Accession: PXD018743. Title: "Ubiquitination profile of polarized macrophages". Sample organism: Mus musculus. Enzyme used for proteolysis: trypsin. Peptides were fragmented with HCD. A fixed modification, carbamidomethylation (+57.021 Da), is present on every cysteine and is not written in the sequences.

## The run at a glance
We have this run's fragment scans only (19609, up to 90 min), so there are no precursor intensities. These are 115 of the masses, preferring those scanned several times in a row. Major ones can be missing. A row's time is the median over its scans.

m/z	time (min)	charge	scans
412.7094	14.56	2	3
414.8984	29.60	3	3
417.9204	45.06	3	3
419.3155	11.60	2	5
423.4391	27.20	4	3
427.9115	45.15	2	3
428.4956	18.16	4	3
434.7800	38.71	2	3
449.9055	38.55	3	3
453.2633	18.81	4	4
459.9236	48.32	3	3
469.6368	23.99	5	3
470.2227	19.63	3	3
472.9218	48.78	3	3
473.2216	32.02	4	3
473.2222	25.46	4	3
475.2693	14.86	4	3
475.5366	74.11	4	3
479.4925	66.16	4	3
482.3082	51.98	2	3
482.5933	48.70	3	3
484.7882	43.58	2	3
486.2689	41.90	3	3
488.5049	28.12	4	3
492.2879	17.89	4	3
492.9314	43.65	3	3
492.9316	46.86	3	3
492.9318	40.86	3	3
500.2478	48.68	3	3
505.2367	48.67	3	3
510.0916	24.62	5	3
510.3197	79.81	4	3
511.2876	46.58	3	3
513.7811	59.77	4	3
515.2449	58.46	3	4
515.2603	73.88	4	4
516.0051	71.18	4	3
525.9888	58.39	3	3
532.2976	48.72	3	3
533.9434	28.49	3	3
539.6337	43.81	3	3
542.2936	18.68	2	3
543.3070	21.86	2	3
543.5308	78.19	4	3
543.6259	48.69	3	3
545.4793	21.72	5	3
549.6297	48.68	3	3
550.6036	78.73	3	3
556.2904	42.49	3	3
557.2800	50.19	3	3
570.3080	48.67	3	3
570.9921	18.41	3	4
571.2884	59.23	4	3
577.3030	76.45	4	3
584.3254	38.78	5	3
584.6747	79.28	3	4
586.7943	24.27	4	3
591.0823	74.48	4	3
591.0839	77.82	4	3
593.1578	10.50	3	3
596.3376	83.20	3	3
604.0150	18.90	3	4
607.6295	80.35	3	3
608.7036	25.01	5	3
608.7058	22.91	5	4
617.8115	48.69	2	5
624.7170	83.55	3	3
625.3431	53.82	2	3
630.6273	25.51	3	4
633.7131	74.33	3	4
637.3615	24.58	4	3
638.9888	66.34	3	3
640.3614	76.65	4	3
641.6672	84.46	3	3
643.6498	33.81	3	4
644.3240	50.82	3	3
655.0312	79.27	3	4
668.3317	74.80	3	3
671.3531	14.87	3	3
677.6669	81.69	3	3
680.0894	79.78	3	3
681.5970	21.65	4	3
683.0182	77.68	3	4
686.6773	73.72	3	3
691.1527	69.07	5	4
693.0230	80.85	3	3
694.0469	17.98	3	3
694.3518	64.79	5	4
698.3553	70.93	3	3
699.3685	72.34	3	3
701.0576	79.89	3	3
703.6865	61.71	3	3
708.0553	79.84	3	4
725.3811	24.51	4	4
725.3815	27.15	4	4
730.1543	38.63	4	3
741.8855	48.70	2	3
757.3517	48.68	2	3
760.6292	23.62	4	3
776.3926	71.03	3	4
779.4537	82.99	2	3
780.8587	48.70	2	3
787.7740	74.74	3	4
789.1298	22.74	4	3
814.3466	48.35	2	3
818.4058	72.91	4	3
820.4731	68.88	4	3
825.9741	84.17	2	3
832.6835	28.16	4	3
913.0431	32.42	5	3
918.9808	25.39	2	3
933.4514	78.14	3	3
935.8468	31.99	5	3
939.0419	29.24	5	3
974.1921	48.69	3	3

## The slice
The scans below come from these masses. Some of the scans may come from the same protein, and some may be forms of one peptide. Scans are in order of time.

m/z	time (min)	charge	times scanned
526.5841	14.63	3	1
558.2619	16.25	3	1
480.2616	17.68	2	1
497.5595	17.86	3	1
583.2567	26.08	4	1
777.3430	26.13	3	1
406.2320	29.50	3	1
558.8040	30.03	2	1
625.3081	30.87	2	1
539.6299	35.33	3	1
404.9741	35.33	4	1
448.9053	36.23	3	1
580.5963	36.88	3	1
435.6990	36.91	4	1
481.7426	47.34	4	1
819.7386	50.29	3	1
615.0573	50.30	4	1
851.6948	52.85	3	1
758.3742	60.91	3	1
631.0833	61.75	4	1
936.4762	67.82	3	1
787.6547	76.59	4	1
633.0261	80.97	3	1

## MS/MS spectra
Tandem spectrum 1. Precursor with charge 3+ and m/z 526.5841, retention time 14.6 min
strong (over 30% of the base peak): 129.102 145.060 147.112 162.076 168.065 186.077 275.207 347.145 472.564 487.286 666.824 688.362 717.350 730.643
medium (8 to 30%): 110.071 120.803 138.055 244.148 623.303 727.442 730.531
What each peak is:
275.207,y2
666.824,y11^2+
487.286,y4
688.362,y6
145.060,b2
717.350,y12^2+
129.102,y1-H2O
147.112,y1
623.303,y10^2+
244.148,y4^2+
Sequence: GSTSK(gg)EGESNPDKK
Match probability: 0.99
Protein: E3 ubiquitin-protein ligase UBR5 (Ubr5, Q80TP3)

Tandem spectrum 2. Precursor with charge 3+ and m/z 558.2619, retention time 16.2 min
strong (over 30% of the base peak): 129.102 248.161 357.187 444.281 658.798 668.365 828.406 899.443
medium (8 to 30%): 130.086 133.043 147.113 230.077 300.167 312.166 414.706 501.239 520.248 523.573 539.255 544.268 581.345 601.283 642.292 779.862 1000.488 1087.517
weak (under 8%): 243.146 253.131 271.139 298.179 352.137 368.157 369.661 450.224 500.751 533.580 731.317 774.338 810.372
What each peak is:
444.281,y4
828.406,y7
899.443,y8
129.102,y1-H2O
248.161,y2
668.365,y6
658.798,y12^2+
357.187,b2
147.113,y1
130.086,y1-NH3
133.043,immonium C(cam)
414.706,y7^2+
520.248,y13^3+
1000.488,y9
779.862,y13^2+
581.345,y5
601.283,y11^2+
230.077,int DN
1087.517,y10
544.268,y10^2+
774.338,b6
500.751,y9^2+
450.224,y8^2+
298.179,int PVT
Sequence: NK(gg)DNSTACSHPVTK
Match probability: 0.99
Protein: C3H1-type domain-containing protein (Zc3h7a, Q3UBH9)

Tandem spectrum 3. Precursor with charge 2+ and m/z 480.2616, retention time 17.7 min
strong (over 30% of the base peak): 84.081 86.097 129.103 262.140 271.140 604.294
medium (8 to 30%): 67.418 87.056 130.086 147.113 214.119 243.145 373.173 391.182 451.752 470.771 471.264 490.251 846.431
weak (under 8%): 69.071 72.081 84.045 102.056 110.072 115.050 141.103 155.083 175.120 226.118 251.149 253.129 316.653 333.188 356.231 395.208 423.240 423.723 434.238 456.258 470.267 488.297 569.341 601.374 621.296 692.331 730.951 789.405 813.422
What each peak is:
86.097,immonium L/I
84.081,immonium K-NH3
604.294,y5
262.140,y2
129.103,y1-H2O
147.113,y1
846.431,y6
130.086,y1-NH3
214.119,int NV
391.182,y3
87.056,immonium N
373.173,y3-H2O
490.251,y4
423.723,y6^2+
84.045,immonium E-H2O
356.231,b2
569.341,b4
470.267,b3
72.081,immonium V
456.258,int K(gg)NV
102.056,immonium E
Sequence: IK(gg)NVEDK
Match probability: 0.99
Protein: C3H1-type domain-containing protein (Zc3h7a, Q3UBH9)

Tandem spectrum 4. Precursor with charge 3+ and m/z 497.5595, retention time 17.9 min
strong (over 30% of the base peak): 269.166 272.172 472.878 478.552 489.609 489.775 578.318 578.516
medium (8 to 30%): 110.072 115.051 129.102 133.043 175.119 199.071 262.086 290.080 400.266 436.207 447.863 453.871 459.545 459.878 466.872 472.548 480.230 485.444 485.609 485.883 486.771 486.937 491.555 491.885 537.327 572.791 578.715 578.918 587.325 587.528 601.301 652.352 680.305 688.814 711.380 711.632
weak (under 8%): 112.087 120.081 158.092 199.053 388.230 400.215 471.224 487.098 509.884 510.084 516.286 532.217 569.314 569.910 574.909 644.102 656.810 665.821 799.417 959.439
What each peak is:
269.166,y4^2+
272.172,y2
491.885,p-NH3^3+
400.266,y3
537.327,y4
133.043,a1
175.119,y1
491.555,p-H2O^3+
601.301,y8^2+
262.086,a2
480.230,y7^2+
110.072,immonium H
290.080,b2
652.352,y5
471.224,y7-H2O^2+
959.439,y7
120.081,immonium F
799.417,y6
656.810,y9-H2O^2+
158.092,y1-NH3
665.821,y9^2+
400.215,y6^2+
532.217,b3
112.087,immonium R-NH3
Sequence: CEK(gg)CFDHKPR
Match probability: 0.99
Protein: C3H1-type domain-containing protein (Zc3h7a, Q3UBH9)

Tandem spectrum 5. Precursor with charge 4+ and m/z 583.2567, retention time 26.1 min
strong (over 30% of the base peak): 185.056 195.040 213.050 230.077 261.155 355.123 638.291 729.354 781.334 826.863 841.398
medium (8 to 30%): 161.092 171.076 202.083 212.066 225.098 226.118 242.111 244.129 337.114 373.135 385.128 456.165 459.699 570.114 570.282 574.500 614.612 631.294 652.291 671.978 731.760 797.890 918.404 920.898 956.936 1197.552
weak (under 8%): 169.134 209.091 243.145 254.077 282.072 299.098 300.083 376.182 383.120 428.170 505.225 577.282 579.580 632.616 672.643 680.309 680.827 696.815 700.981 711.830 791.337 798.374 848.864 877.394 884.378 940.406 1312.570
What each peak is:
261.155,y2
729.354,y11^2+
230.077,b2
638.291,y15^3+
213.050,b2-NH3
781.334,y6
841.398,y13^2+
956.936,y15^2+
671.978,y16^3+
614.612,y14^3+
652.291,y5
202.083,a2
212.066,b2-H2O
225.098,int SH
244.129,y2-NH3
459.699,y7^2+
918.404,y7
631.294,y9^2+
456.165,int ACSH
385.128,int CSH
797.890,y12^2+
680.827,y10^2+
700.981,y17^3+
243.145,y2-H2O
300.083,b3-NH3
505.225,y4
299.098,b3-H2O
376.182,y3
Sequence: DNSTACSHPVTK(gg)HEFEDNK
Match probability: 0.99
Protein: C3H1-type domain-containing protein (Zc3h7a, Q3UBH9)

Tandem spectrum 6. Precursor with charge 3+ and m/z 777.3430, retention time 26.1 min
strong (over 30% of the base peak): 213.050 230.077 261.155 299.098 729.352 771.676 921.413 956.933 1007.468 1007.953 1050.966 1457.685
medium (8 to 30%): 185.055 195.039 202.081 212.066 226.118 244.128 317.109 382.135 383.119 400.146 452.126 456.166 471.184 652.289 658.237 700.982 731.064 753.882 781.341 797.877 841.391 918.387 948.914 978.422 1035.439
Same neutral mass as scan 5, at another charge and at about the same time. Recurring here: that scan's y5, y6, y7, y11^2+, y12^2+, y13^2+, y15^2+ and y17^3+.
What each peak is:
230.077,b2
261.155,y2
1050.966,y17^2+
956.933,y15^2+
729.352,y11^2+
1007.468,y16^2+
1457.685,y11
921.413,y14^2+
771.676,p-NH3^3+
299.098,b3-H2O
213.050,b2-NH3
918.387,y7
212.066,b2-H2O
652.289,y5
700.982,y17^3+
317.109,b3
202.081,a2
797.877,y12^2+
1035.439,b17^2+
781.341,y6
841.391,y13^2+
400.146,b4-H2O
244.128,y2-NH3
456.166,int ACSH
471.184,b5-H2O
Sequence: DNSTACSHPVTK(gg)HEFEDNK
Match probability: 0.99
Protein: C3H1-type domain-containing protein (Zc3h7a, Q3UBH9)

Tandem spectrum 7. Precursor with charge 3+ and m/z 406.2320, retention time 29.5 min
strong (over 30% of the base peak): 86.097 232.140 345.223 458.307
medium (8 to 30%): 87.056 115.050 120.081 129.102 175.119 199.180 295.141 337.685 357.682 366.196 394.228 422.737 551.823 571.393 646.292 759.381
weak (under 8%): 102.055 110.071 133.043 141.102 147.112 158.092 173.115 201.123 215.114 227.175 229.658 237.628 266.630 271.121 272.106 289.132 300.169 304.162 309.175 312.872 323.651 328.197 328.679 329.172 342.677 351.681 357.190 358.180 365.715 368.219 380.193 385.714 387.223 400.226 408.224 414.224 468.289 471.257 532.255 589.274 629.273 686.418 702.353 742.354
What each peak is:
345.223,y3
86.097,immonium L/I
458.307,y4
232.140,y2
175.119,y1
759.381,b5
646.292,b4
571.393,y5
199.180,int IL-CO
215.114,y2-NH3
133.043,a1
323.651,b4^2+
328.197,y3-NH3
400.226,p-H2O^3+
289.132,b2
380.193,b5^2+
686.418,y6
271.121,b2-H2O
742.354,b5-NH3
158.092,y1-NH3
272.106,b2-NH3
629.273,b4-NH3
227.175,int IL
229.658,y4^2+
471.257,int K(gg)DI
173.115,y3^2+
Sequence: CKK(gg)DILIGR
Match probability: 0.98
Protein: C3H1-type domain-containing protein (Zc3h7a, Q3UBH9)

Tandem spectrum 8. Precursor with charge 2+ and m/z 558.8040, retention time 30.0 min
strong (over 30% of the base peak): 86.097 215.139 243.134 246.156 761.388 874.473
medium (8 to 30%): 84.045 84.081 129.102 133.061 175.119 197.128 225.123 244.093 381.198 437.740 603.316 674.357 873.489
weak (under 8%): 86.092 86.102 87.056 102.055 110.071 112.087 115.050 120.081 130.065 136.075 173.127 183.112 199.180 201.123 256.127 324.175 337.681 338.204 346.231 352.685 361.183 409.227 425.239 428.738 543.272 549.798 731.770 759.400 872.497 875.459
What each peak is:
761.388,y6
86.097,immonium L/I
215.139,a2
246.156,y2
874.473,y7
243.134,b2
674.357,y5
175.119,y1
603.316,y4
437.740,y7^2+
381.198,y6^2+
225.123,b2-H2O
84.045,immonium E-H2O
361.183,y3
102.055,a1
549.798,p-H2O^2+
337.681,y5^2+
338.204,b3-H2O
201.123,int LS
183.112,int LS-H2O
173.127,int LS-CO
428.738,y7-H2O^2+
112.087,immonium R-NH3
425.239,b4-H2O
Sequence: ELLSAK(gg)DAR
Match probability: 0.99
Protein: E3 ubiquitin-protein ligase UBR5 (Ubr5, Q80TP3)

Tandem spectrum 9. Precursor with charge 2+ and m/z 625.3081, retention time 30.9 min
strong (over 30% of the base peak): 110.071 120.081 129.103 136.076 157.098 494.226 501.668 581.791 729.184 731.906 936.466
What each peak is:
494.226,y4
581.791,y9^2+
936.466,y7
129.103,y1-H2O
157.098,a2
Sequence: SPESLK(gg)SMEK
Match probability: 0.65
Protein: E3 ubiquitin-protein ligase UBR5 (Ubr5, Q80TP3), if the peptide is right

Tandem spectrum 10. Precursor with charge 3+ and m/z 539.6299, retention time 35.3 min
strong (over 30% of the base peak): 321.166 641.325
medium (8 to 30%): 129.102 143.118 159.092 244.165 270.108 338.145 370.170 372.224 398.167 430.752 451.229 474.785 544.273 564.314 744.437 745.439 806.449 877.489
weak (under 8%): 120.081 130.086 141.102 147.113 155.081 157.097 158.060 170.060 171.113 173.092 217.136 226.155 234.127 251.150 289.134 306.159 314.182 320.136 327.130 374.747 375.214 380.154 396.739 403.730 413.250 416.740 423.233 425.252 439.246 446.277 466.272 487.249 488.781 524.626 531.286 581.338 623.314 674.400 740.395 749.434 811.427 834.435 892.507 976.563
What each peak is:
641.325,y7
321.166,y7^2+
244.165,y2
398.167,int PGDGA
451.229,b4
338.145,b3
564.314,b5
877.489,b7
544.273,y6
270.108,int PGD
372.224,y4
129.102,y1-H2O
143.118,int AV-CO
806.449,b6
413.250,int K(gg)AV
226.155,y2-H2O
147.113,y1
403.730,b6^2+
439.246,b7^2+
423.233,a4
314.182,int K(gg)A
976.563,b8
171.113,int AV
740.395,y8
251.150,int HL
320.136,b3-H2O
487.249,y5
811.427,y9
327.130,int PGDG
130.086,y1-NH3
155.081,int PG
173.092,a2
623.314,y7-H2O
488.781,b8^2+
Sequence: AEHLLK(gg)AVPGDGAPK
Match probability: 0.99
Protein: C3H1-type domain-containing protein (Zc3h7a, Q3UBH9)

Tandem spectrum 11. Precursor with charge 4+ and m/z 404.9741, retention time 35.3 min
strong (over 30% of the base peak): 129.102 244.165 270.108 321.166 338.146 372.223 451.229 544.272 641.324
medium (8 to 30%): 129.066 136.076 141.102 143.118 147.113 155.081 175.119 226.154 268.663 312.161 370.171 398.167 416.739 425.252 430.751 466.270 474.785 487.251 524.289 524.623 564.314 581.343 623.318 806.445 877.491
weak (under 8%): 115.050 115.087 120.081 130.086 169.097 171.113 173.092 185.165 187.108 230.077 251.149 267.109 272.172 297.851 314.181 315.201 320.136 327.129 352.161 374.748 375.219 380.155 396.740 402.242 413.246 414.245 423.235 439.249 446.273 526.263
The same neutral mass as scan 10, in a different charge state and at about the same time. The peaks in common include that scan's b7^2+, y1, y2, y4, y5, y6, y7 and y7^2+.
What each peak is:
244.165,y2
321.166,y7^2+
641.324,y7
544.272,y6
338.146,b3
372.223,y4
451.229,b4
270.108,int PGD
129.102,y1-H2O
564.314,b5
487.251,y5
398.167,int PGDGA
141.102,int AP-CO
147.113,y1
226.154,y2-H2O
143.118,int AV-CO
623.318,y7-H2O
806.445,b6
877.491,b7
155.081,int PG
312.161,y7-H2O^2+
129.066,int GA
526.263,y6-H2O
314.181,int K(gg)A
130.086,y1-NH3
315.201,y3
423.235,a4
439.249,b7^2+
267.109,int EH
173.092,a2
171.113,int AV
327.129,int PGDG
251.149,int HL
320.136,b3-H2O
169.097,int AP
230.077,int GDG
Sequence: AEHLLK(gg)AVPGDGAPK
Match probability: 0.99
Protein: C3H1-type domain-containing protein (Zc3h7a, Q3UBH9)

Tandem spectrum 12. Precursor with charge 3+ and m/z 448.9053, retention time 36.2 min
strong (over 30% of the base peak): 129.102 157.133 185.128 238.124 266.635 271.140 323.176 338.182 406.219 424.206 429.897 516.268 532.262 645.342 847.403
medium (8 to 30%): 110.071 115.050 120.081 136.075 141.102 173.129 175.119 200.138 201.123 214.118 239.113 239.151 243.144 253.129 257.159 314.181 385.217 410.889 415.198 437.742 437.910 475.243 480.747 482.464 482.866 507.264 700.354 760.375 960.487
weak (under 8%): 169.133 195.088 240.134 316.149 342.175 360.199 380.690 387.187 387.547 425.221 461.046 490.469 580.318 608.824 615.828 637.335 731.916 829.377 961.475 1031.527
What each peak is:
532.262,y4
847.403,y7
516.268,y9^2+
157.133,int AL-CO
323.176,y5^2+
238.124,y3^2+
424.206,y7^2+
645.342,y5
185.128,int AL
266.635,y4^2+
338.182,y2
480.747,y8^2+
760.375,y6
475.243,y3
175.119,y1
110.071,immonium H
314.181,b2
700.354,b6
136.075,immonium Y
201.123,int LS
507.264,y9-H2O^2+
960.487,y8
385.217,b3
415.198,y7-H2O^2+
173.129,int LS-CO
195.088,int GH
380.690,y6^2+
387.187,int ALSD
1031.527,y9
637.335,y10^2+
316.149,int LSD
Sequence: AK(gg)ALSDLGHYR
Match probability: 0.99
Protein: C3H1-type domain-containing protein (Zc3h7a, Q3UBH9)

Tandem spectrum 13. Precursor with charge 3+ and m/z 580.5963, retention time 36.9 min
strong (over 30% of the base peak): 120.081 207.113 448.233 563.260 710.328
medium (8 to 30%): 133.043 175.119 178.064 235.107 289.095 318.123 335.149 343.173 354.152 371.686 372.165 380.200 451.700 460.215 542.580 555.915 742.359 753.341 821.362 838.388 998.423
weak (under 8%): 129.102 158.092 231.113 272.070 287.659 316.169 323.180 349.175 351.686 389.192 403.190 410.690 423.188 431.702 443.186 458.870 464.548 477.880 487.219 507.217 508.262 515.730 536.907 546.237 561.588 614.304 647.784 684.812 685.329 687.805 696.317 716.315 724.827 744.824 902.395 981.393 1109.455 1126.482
What each peak is:
710.328,y5
563.260,y4
448.233,y3
207.113,a2
120.081,immonium F
335.149,y2
838.388,y6
821.362,y6-NH3
175.119,y1
372.165,b3
998.423,y7
133.043,immonium C(cam)
318.123,y2-NH3
371.686,b5^2+
354.152,b3-H2O
753.341,y10^2+
451.700,b6^2+
742.359,b5
235.107,b2
289.095,int QC
981.393,y7-NH3
410.690,y6-H2O^2+
684.812,y9^2+
614.304,b4
744.824,y10-NH3^2+
443.186,b6-NH3^2+
507.217,b7-NH3^2+
515.730,b7^2+
1126.482,y8
158.092,y1-NH3
902.395,b6
1109.455,y8-NH3
546.237,y4-NH3
508.262,int HK(gg)Q
Sequence: SFHK(gg)QCQFDICR
Match probability: 0.99
Protein: C3H1-type domain-containing protein (Zc3h7a, Q3UBH9)

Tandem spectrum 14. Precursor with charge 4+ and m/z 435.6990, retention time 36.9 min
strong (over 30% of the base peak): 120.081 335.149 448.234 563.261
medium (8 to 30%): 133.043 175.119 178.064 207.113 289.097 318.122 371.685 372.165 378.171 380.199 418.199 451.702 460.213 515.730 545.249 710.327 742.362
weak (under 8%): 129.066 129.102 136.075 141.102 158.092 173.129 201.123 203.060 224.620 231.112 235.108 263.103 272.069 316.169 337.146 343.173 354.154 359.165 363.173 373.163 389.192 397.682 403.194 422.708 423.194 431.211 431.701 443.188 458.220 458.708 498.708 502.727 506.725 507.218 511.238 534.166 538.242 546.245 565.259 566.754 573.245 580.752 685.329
Same neutral mass as scan 13, at another charge and at about the same time. The peaks in common include that scan's b5^2+, b6^2+, b7^2+, y1, y2, y3, y4 and y5.
What each peak is:
335.149,y2
120.081,immonium F
448.234,y3
563.261,y4
175.119,y1
207.113,a2
318.122,y2-NH3
133.043,immonium C(cam)
372.165,b3
451.702,b6^2+
289.097,int QC
545.249,y4-H2O
710.327,y5
742.362,b5
371.685,b5^2+
515.730,b7^2+
507.218,b7-NH3^2+
354.154,b3-H2O
263.103,int FD
224.620,y3^2+
158.092,y1-NH3
235.108,b2
506.725,b7-H2O^2+
443.188,b6-NH3^2+
580.752,b8-NH3^2+
363.173,b5-NH3^2+
431.211,y3-NH3
Sequence: SFHK(gg)QCQFDICR
Match probability: 0.99
Protein: C3H1-type domain-containing protein (Zc3h7a, Q3UBH9)

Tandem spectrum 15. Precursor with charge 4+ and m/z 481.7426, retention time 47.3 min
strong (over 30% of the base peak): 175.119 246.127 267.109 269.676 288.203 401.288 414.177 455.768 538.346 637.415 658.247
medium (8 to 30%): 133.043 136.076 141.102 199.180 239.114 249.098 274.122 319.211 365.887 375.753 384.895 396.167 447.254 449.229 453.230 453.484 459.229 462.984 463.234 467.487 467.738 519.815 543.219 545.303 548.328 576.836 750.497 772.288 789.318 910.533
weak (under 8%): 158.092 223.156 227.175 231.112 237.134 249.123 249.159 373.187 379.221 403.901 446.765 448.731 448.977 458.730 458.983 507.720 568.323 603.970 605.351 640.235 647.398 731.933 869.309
What each peak is:
538.346,y4
455.768,y7^2+
267.109,b2
401.288,y3
269.676,y4^2+
637.415,y5
246.127,int CL-CO
288.203,y2
414.177,b3
175.119,y1
658.247,b5
396.167,b3-H2O
543.219,b4
910.533,y7
576.836,y8^2+
274.122,int CL
239.114,a2
447.254,y7-NH3^2+
750.497,y6
319.211,y5^2+
384.895,y8^3+
249.098,b2-H2O
375.753,y6^2+
199.180,int IL-CO
772.288,b6
133.043,immonium C(cam)
237.134,int VH
227.175,int IL
568.323,y8-NH3^2+
507.720,b7^2+
640.235,b5-H2O
158.092,y1-NH3
Sequence: HEFEDNK(gg)CLVHILR
Match probability: 0.99
Protein: C3H1-type domain-containing protein (Zc3h7a, Q3UBH9)

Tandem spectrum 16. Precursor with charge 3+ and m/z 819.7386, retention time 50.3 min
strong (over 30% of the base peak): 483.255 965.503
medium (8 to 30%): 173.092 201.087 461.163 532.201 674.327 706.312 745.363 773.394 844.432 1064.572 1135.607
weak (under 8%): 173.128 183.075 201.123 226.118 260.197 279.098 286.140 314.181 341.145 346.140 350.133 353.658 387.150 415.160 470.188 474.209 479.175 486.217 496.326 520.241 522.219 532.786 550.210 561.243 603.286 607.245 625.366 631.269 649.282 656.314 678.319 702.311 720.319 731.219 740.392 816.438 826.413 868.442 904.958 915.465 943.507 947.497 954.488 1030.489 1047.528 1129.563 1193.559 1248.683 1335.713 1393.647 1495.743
What each peak is:
965.503,y8
483.255,y8^2+
706.312,int PQDEHV
1135.607,y10
532.201,b5-H2O
461.163,b4-H2O
1064.572,y9
201.087,b2
173.092,a2
350.133,int AYD
607.245,int PQDEH
740.392,y6
279.098,int YD
649.282,b6
631.269,b6-H2O
183.075,b2-H2O
625.366,y5
868.442,y7
550.210,b5
496.326,y4
226.118,int PQ
173.128,int SL-CO
260.197,y2
1495.743,y13
720.319,b7
314.181,int AK(gg)
702.311,b7-H2O
603.286,int K(gg)CSL
532.786,y9^2+
1335.713,y12
561.243,int AK(gg)CS
479.175,b4
1393.647,b12
470.188,int PQDE
1047.528,y18^2+
346.140,b3-H2O
904.958,y15^2+
201.123,int SL
1248.683,y11
954.488,y16^2+
286.140,int DAV
474.209,int AK(gg)C
947.497,y8-H2O
341.145,int PQD
522.219,a5
Sequence: EAYDAVAK(gg)CSLAVPQDEHVIK
Match probability: 0.99
Protein: C3H1-type domain-containing protein (Zc3h7a, Q3UBH9)

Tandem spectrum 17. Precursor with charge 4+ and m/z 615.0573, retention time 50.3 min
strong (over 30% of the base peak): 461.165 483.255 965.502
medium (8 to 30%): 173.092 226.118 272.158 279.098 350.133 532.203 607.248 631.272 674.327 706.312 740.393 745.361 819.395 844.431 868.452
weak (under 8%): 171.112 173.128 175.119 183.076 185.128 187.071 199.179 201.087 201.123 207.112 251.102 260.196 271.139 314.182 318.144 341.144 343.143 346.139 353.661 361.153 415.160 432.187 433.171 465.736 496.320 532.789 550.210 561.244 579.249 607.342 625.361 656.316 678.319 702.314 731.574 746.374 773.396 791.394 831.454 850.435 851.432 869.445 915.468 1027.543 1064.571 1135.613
Same neutral mass as scan 16, in a different charge state and at about the same time. The peaks in common include scan 16's y5, y6, y7, y8, y8^2+, y9, y9^2+ and y10.
What each peak is:
965.502,y8
483.255,y8^2+
461.165,b4-H2O
532.203,b5-H2O
706.312,int PQDEHV
607.248,int PQDEH
173.092,a2
279.098,int YD
350.133,int AYD
740.393,y6
631.272,b6-H2O
272.158,int SLA
868.452,y7
226.118,int PQ
201.087,b2
1064.571,y9
702.314,b7-H2O
260.196,y2
183.076,b2-H2O
346.139,b3-H2O
625.361,y5
171.112,int AV
496.320,y4
851.432,y7-NH3
361.153,int CSL
173.128,int SL-CO
532.789,y9^2+
432.187,int CSLA
185.128,int LA
201.123,int SL
341.144,int PQD
187.071,int DA
869.445,y14^2+
343.143,int CSL-H2O
251.102,int YD-CO
561.244,int AK(gg)CS
1135.613,y10
314.182,int AK(gg)
850.435,y7-H2O
550.210,b5
Sequence: EAYDAVAK(gg)CSLAVPQDEHVIK
Match probability: 0.99
Protein: C3H1-type domain-containing protein (Zc3h7a, Q3UBH9)

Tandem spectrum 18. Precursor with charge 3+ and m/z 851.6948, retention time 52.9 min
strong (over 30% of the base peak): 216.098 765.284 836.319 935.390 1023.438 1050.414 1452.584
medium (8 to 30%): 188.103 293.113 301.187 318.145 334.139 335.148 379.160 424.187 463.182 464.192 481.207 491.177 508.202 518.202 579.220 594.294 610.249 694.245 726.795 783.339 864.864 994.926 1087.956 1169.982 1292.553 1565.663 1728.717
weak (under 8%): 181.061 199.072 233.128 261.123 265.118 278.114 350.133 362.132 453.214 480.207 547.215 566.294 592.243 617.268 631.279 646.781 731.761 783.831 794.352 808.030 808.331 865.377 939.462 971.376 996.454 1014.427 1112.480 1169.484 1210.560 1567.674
What each peak is:
836.319,y7
216.098,b2
765.284,y6
1452.584,y11
1023.438,y16^2+
1050.414,y9
935.390,y8
579.220,y4
694.245,y5
379.160,b3
1565.663,y12
994.926,y15^2+
1292.553,y10
464.192,y3
335.148,y2
864.864,y13^2+
293.113,int YE
726.795,y11^2+
1087.956,y17^2+
1169.982,y18^2+ isotope
783.339,y12^2+
508.202,b4
318.145,int GPY
491.177,b4-NH3
1728.717,y13
424.187,int PYY
188.103,a2
518.202,int CK(gg)D
481.207,int GPYY
199.072,b2-NH3
1169.484,y18^2+
617.268,int CK(gg)DV
1014.427,y16-H2O^2+
261.123,int PY
233.128,int PY-CO
350.133,int YEG
265.118,int YE-CO
362.132,b3-NH3
646.781,y10^2+
547.215,b5-H2O
971.376,b8-NH3
480.207,a4
278.114,int NY
Sequence: TNYEGPYYICK(gg)DVAADDECR
Match probability: 0.99
Protein: C3H1-type domain-containing protein (Zc3h7a, Q3UBH9)

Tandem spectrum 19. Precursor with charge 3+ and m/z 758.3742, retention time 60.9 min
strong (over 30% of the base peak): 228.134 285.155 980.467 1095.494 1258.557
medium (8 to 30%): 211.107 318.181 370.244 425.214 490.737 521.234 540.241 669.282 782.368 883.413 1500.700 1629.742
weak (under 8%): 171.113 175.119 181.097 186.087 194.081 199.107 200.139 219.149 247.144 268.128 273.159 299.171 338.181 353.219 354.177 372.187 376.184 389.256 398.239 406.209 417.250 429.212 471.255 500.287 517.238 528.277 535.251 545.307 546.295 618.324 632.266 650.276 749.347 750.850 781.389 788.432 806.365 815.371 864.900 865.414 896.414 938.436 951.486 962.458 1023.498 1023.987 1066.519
What each peak is:
980.467,y8
228.134,b2
285.155,b3
1095.494,y9
1258.557,y10
669.282,y5
782.368,y6
211.107,b2-NH3
425.214,y3
490.737,y8^2+
318.181,int GIF
883.413,y7
540.241,y4
370.244,a4
521.234,int K(gg)YD
1500.700,y11
1629.742,y12
372.187,int EK(gg)
962.458,y8-H2O
219.149,int FV-CO
650.276,int EK(gg)YD
417.250,int GIFV
175.119,y1
171.113,int GI
938.436,y14^2+
354.177,int EK(gg)-H2O
299.171,int QGI
398.239,b4
618.324,int FVEK(gg)
815.371,y12^2+
247.144,int FV
750.850,y11^2+
186.087,int QG
199.107,int PT
1023.498,y16^2+
864.900,y13^2+
471.255,int VEK(gg)
535.251,int EK(gg)Y
806.365,y12-H2O^2+
200.139,a2
528.277,b5-NH3
406.209,int K(gg)Y
545.307,b5
268.128,b3-NH3
376.184,int FVE
181.097,int PT-H2O
517.238,int EK(gg)Y-H2O
338.181,y2
Sequence: VQGIFVEK(gg)YDPTIEDSYR
Match probability: 0.99
Protein: Ras-related protein Rap-1b (Rap1b, Q99JI6) (or a close relative)

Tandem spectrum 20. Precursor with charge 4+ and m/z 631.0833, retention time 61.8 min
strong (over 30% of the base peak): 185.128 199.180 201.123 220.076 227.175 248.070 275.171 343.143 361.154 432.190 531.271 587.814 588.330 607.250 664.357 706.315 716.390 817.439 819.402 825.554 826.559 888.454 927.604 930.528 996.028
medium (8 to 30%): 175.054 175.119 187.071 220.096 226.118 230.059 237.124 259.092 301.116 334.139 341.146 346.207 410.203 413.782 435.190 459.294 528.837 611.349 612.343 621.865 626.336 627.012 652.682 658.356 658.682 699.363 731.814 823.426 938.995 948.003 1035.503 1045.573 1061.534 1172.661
What each peak is:
996.028,y16^2+
664.357,y16^3+
361.154,b3
817.439,y7
343.143,b3-H2O
531.271,b13^3+
220.076,a2
432.190,b4
248.070,b2
185.128,int LA
706.315,int PQDEHV
588.330,y5
716.390,y6
275.171,y2
607.250,int PQDEH
930.528,y8
201.123,int SL
226.118,int PQ
346.207,y3
230.059,b2-H2O
1172.661,y9
459.294,y4
938.995,y15-NH3^2+
1045.573,y17^2+
699.363,y6-NH3
341.146,int PQD
Sequence: CSLAVPQDEHVIK(gg)LTQELAQK
Match probability: 0.99
Protein: C3H1-type domain-containing protein (Zc3h7a, Q3UBH9)

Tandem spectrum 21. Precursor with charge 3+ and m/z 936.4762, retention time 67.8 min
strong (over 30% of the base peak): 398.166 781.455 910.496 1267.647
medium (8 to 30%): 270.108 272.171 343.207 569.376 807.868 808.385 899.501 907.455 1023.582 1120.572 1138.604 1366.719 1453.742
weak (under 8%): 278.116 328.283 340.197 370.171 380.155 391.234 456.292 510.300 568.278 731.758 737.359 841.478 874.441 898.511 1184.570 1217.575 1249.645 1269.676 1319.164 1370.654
What each peak is:
781.455,y7
910.496,y8
1267.647,y11
398.166,int PGDGA
1138.604,y10
270.108,int PGD
1023.582,y9
343.207,y3
569.376,y5
907.455,b9
1366.719,y12
272.171,y2
1453.742,y13
1120.572,y19^2+
1319.164,y24^2+
510.300,int PK(gg)AV
391.234,y7^2+
1249.645,y11-H2O
340.197,int PK(gg)
568.278,b7
456.292,y4
Sequence: AVPGDGAPK(gg)AVNYSVEDIEPDLLAPR
Match probability: 0.99
Protein: C3H1-type domain-containing protein (Zc3h7a, Q3UBH9)

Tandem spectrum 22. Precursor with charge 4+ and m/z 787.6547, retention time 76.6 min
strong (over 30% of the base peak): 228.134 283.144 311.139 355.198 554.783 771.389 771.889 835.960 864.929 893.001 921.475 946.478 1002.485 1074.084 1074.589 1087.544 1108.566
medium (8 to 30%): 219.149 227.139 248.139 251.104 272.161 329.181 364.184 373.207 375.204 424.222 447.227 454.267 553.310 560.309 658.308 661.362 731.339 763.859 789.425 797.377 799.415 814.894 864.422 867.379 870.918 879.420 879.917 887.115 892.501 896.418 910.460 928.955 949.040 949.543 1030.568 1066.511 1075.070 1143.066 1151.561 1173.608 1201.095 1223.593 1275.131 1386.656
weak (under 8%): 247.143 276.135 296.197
What each peak is:
1108.566,y9
554.783,y9^2+
1087.544,y17^2+
1002.485,y15^2+
355.198,b4-H2O
1151.561,y18^2+
375.204,int VQF
272.161,b3
1201.095,y19^2+
1223.593,y10
373.207,b4
797.377,y6
928.955,y14^2+
870.918,y13-NH3^2+
454.267,b5-H2O
814.894,y12^2+
1386.656,y11
329.181,int TVQ
553.310,y4
447.227,y7-NH3^2+
879.420,y13^2+
910.460,y7
1143.066,y18-NH3^2+
Sequence: SALTVQFVQGIFVEK(gg)YDPTIEDSYRK
Match probability: 0.99
Protein: Ras-related protein Rap-1b (Rap1b, Q99JI6) (or a close relative)

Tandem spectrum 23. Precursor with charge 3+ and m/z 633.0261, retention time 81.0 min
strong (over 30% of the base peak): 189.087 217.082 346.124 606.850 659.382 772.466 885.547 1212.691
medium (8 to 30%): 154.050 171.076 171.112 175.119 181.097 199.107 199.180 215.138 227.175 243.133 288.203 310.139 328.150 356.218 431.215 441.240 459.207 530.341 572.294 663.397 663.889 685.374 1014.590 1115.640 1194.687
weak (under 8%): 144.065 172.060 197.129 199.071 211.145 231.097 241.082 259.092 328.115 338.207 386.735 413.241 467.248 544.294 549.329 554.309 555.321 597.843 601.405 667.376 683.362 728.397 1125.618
What each peak is:
1212.691,y9
217.082,b2
606.850,y9^2+
772.466,y5
189.087,a2
346.124,b3
659.382,y4
885.547,y6
243.133,int EI
1014.590,y7
356.218,int EIL
1115.640,y8
328.150,int PTE
459.207,b4
199.180,int IL-CO
572.294,b5
227.175,int IL
215.138,int EI-CO
530.341,y3
663.397,y10^2+
175.119,y1
310.139,int PTE-H2O
199.107,int PT
288.203,y2
171.112,int PT-CO
431.215,a4
181.097,int PT-H2O
685.374,b6
1194.687,y9-H2O
338.207,int EIL-H2O
597.843,y9-H2O^2+
328.115,b3-H2O
259.092,int EE
544.294,a5
683.362,int PTEIIE
241.082,int EE-H2O
386.735,y5^2+
211.145,int IP
199.071,b2-H2O
231.097,int TE
Sequence: SEEILIPTEIIEK(gg)LR
Match probability: 0.99
Protein: C3H1-type domain-containing protein (Zc3h7a, Q3UBH9)

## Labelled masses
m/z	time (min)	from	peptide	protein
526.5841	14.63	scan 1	GSTSK(gg)EGESNPDKK	Ubr5
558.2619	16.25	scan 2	NK(gg)DNSTACSHPVTK	Zc3h7a
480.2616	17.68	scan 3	IK(gg)NVEDK	Zc3h7a
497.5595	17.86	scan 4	CEK(gg)CFDHKPR	Zc3h7a
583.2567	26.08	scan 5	DNSTACSHPVTK(gg)HEFEDNK	Zc3h7a
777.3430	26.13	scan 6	DNSTACSHPVTK(gg)HEFEDNK	Zc3h7a
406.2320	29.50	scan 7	CKK(gg)DILIGR	Zc3h7a
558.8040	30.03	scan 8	ELLSAK(gg)DAR	Ubr5
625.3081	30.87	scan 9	SPESLK(gg)SMEK (uncertain)	Ubr5, if the peptide is right
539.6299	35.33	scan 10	AEHLLK(gg)AVPGDGAPK	Zc3h7a
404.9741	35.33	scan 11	AEHLLK(gg)AVPGDGAPK	Zc3h7a
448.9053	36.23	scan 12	AK(gg)ALSDLGHYR	Zc3h7a
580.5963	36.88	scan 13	SFHK(gg)QCQFDICR	Zc3h7a
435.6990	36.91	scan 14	SFHK(gg)QCQFDICR	Zc3h7a
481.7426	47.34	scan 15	HEFEDNK(gg)CLVHILR	Zc3h7a
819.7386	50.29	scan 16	EAYDAVAK(gg)CSLAVPQDEHVIK	Zc3h7a
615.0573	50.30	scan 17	EAYDAVAK(gg)CSLAVPQDEHVIK	Zc3h7a
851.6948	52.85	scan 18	TNYEGPYYICK(gg)DVAADDECR	Zc3h7a
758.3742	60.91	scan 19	VQGIFVEK(gg)YDPTIEDSYR	Rap1b (or a close relative)
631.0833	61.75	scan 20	CSLAVPQDEHVIK(gg)LTQELAQK	Zc3h7a
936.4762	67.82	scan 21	AVPGDGAPK(gg)AVNYSVEDIEPDLLAPR	Zc3h7a
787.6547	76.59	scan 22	SALTVQFVQGIFVEK(gg)YDPTIEDSYRK	Rap1b (or a close relative)
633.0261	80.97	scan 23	SEEILIPTEIIEK(gg)LR	Zc3h7a

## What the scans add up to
- Scans 1 and 8: 2 peptides of E3 ubiquitin-protein ligase UBR5 (Ubr5, Q80TP3). These scans cover residues 327-340 and 1098-1106 of its 2792 residues. Scan 9 may belong here too.
- Scans 2, 3, 4, 5, 6, 7, 10, 11, 12, 13, 14, 15, 16, 17, 18, 20, 21 and 23: 14 peptides of C3H1-type domain-containing protein (Zc3h7a, Q3UBH9). These scans cover residues 78-92, 130-169, 181-212, 469-484, 496-515, 571-580, 586-613 and 624-635 of its 970 residues.
- Scans 19 and 22: 2 peptides of Ras-related protein Rap-1b (Rap1b, Q99JI6). These scans cover residues 17-42 of its 184 residues. Each could also come from a close relative.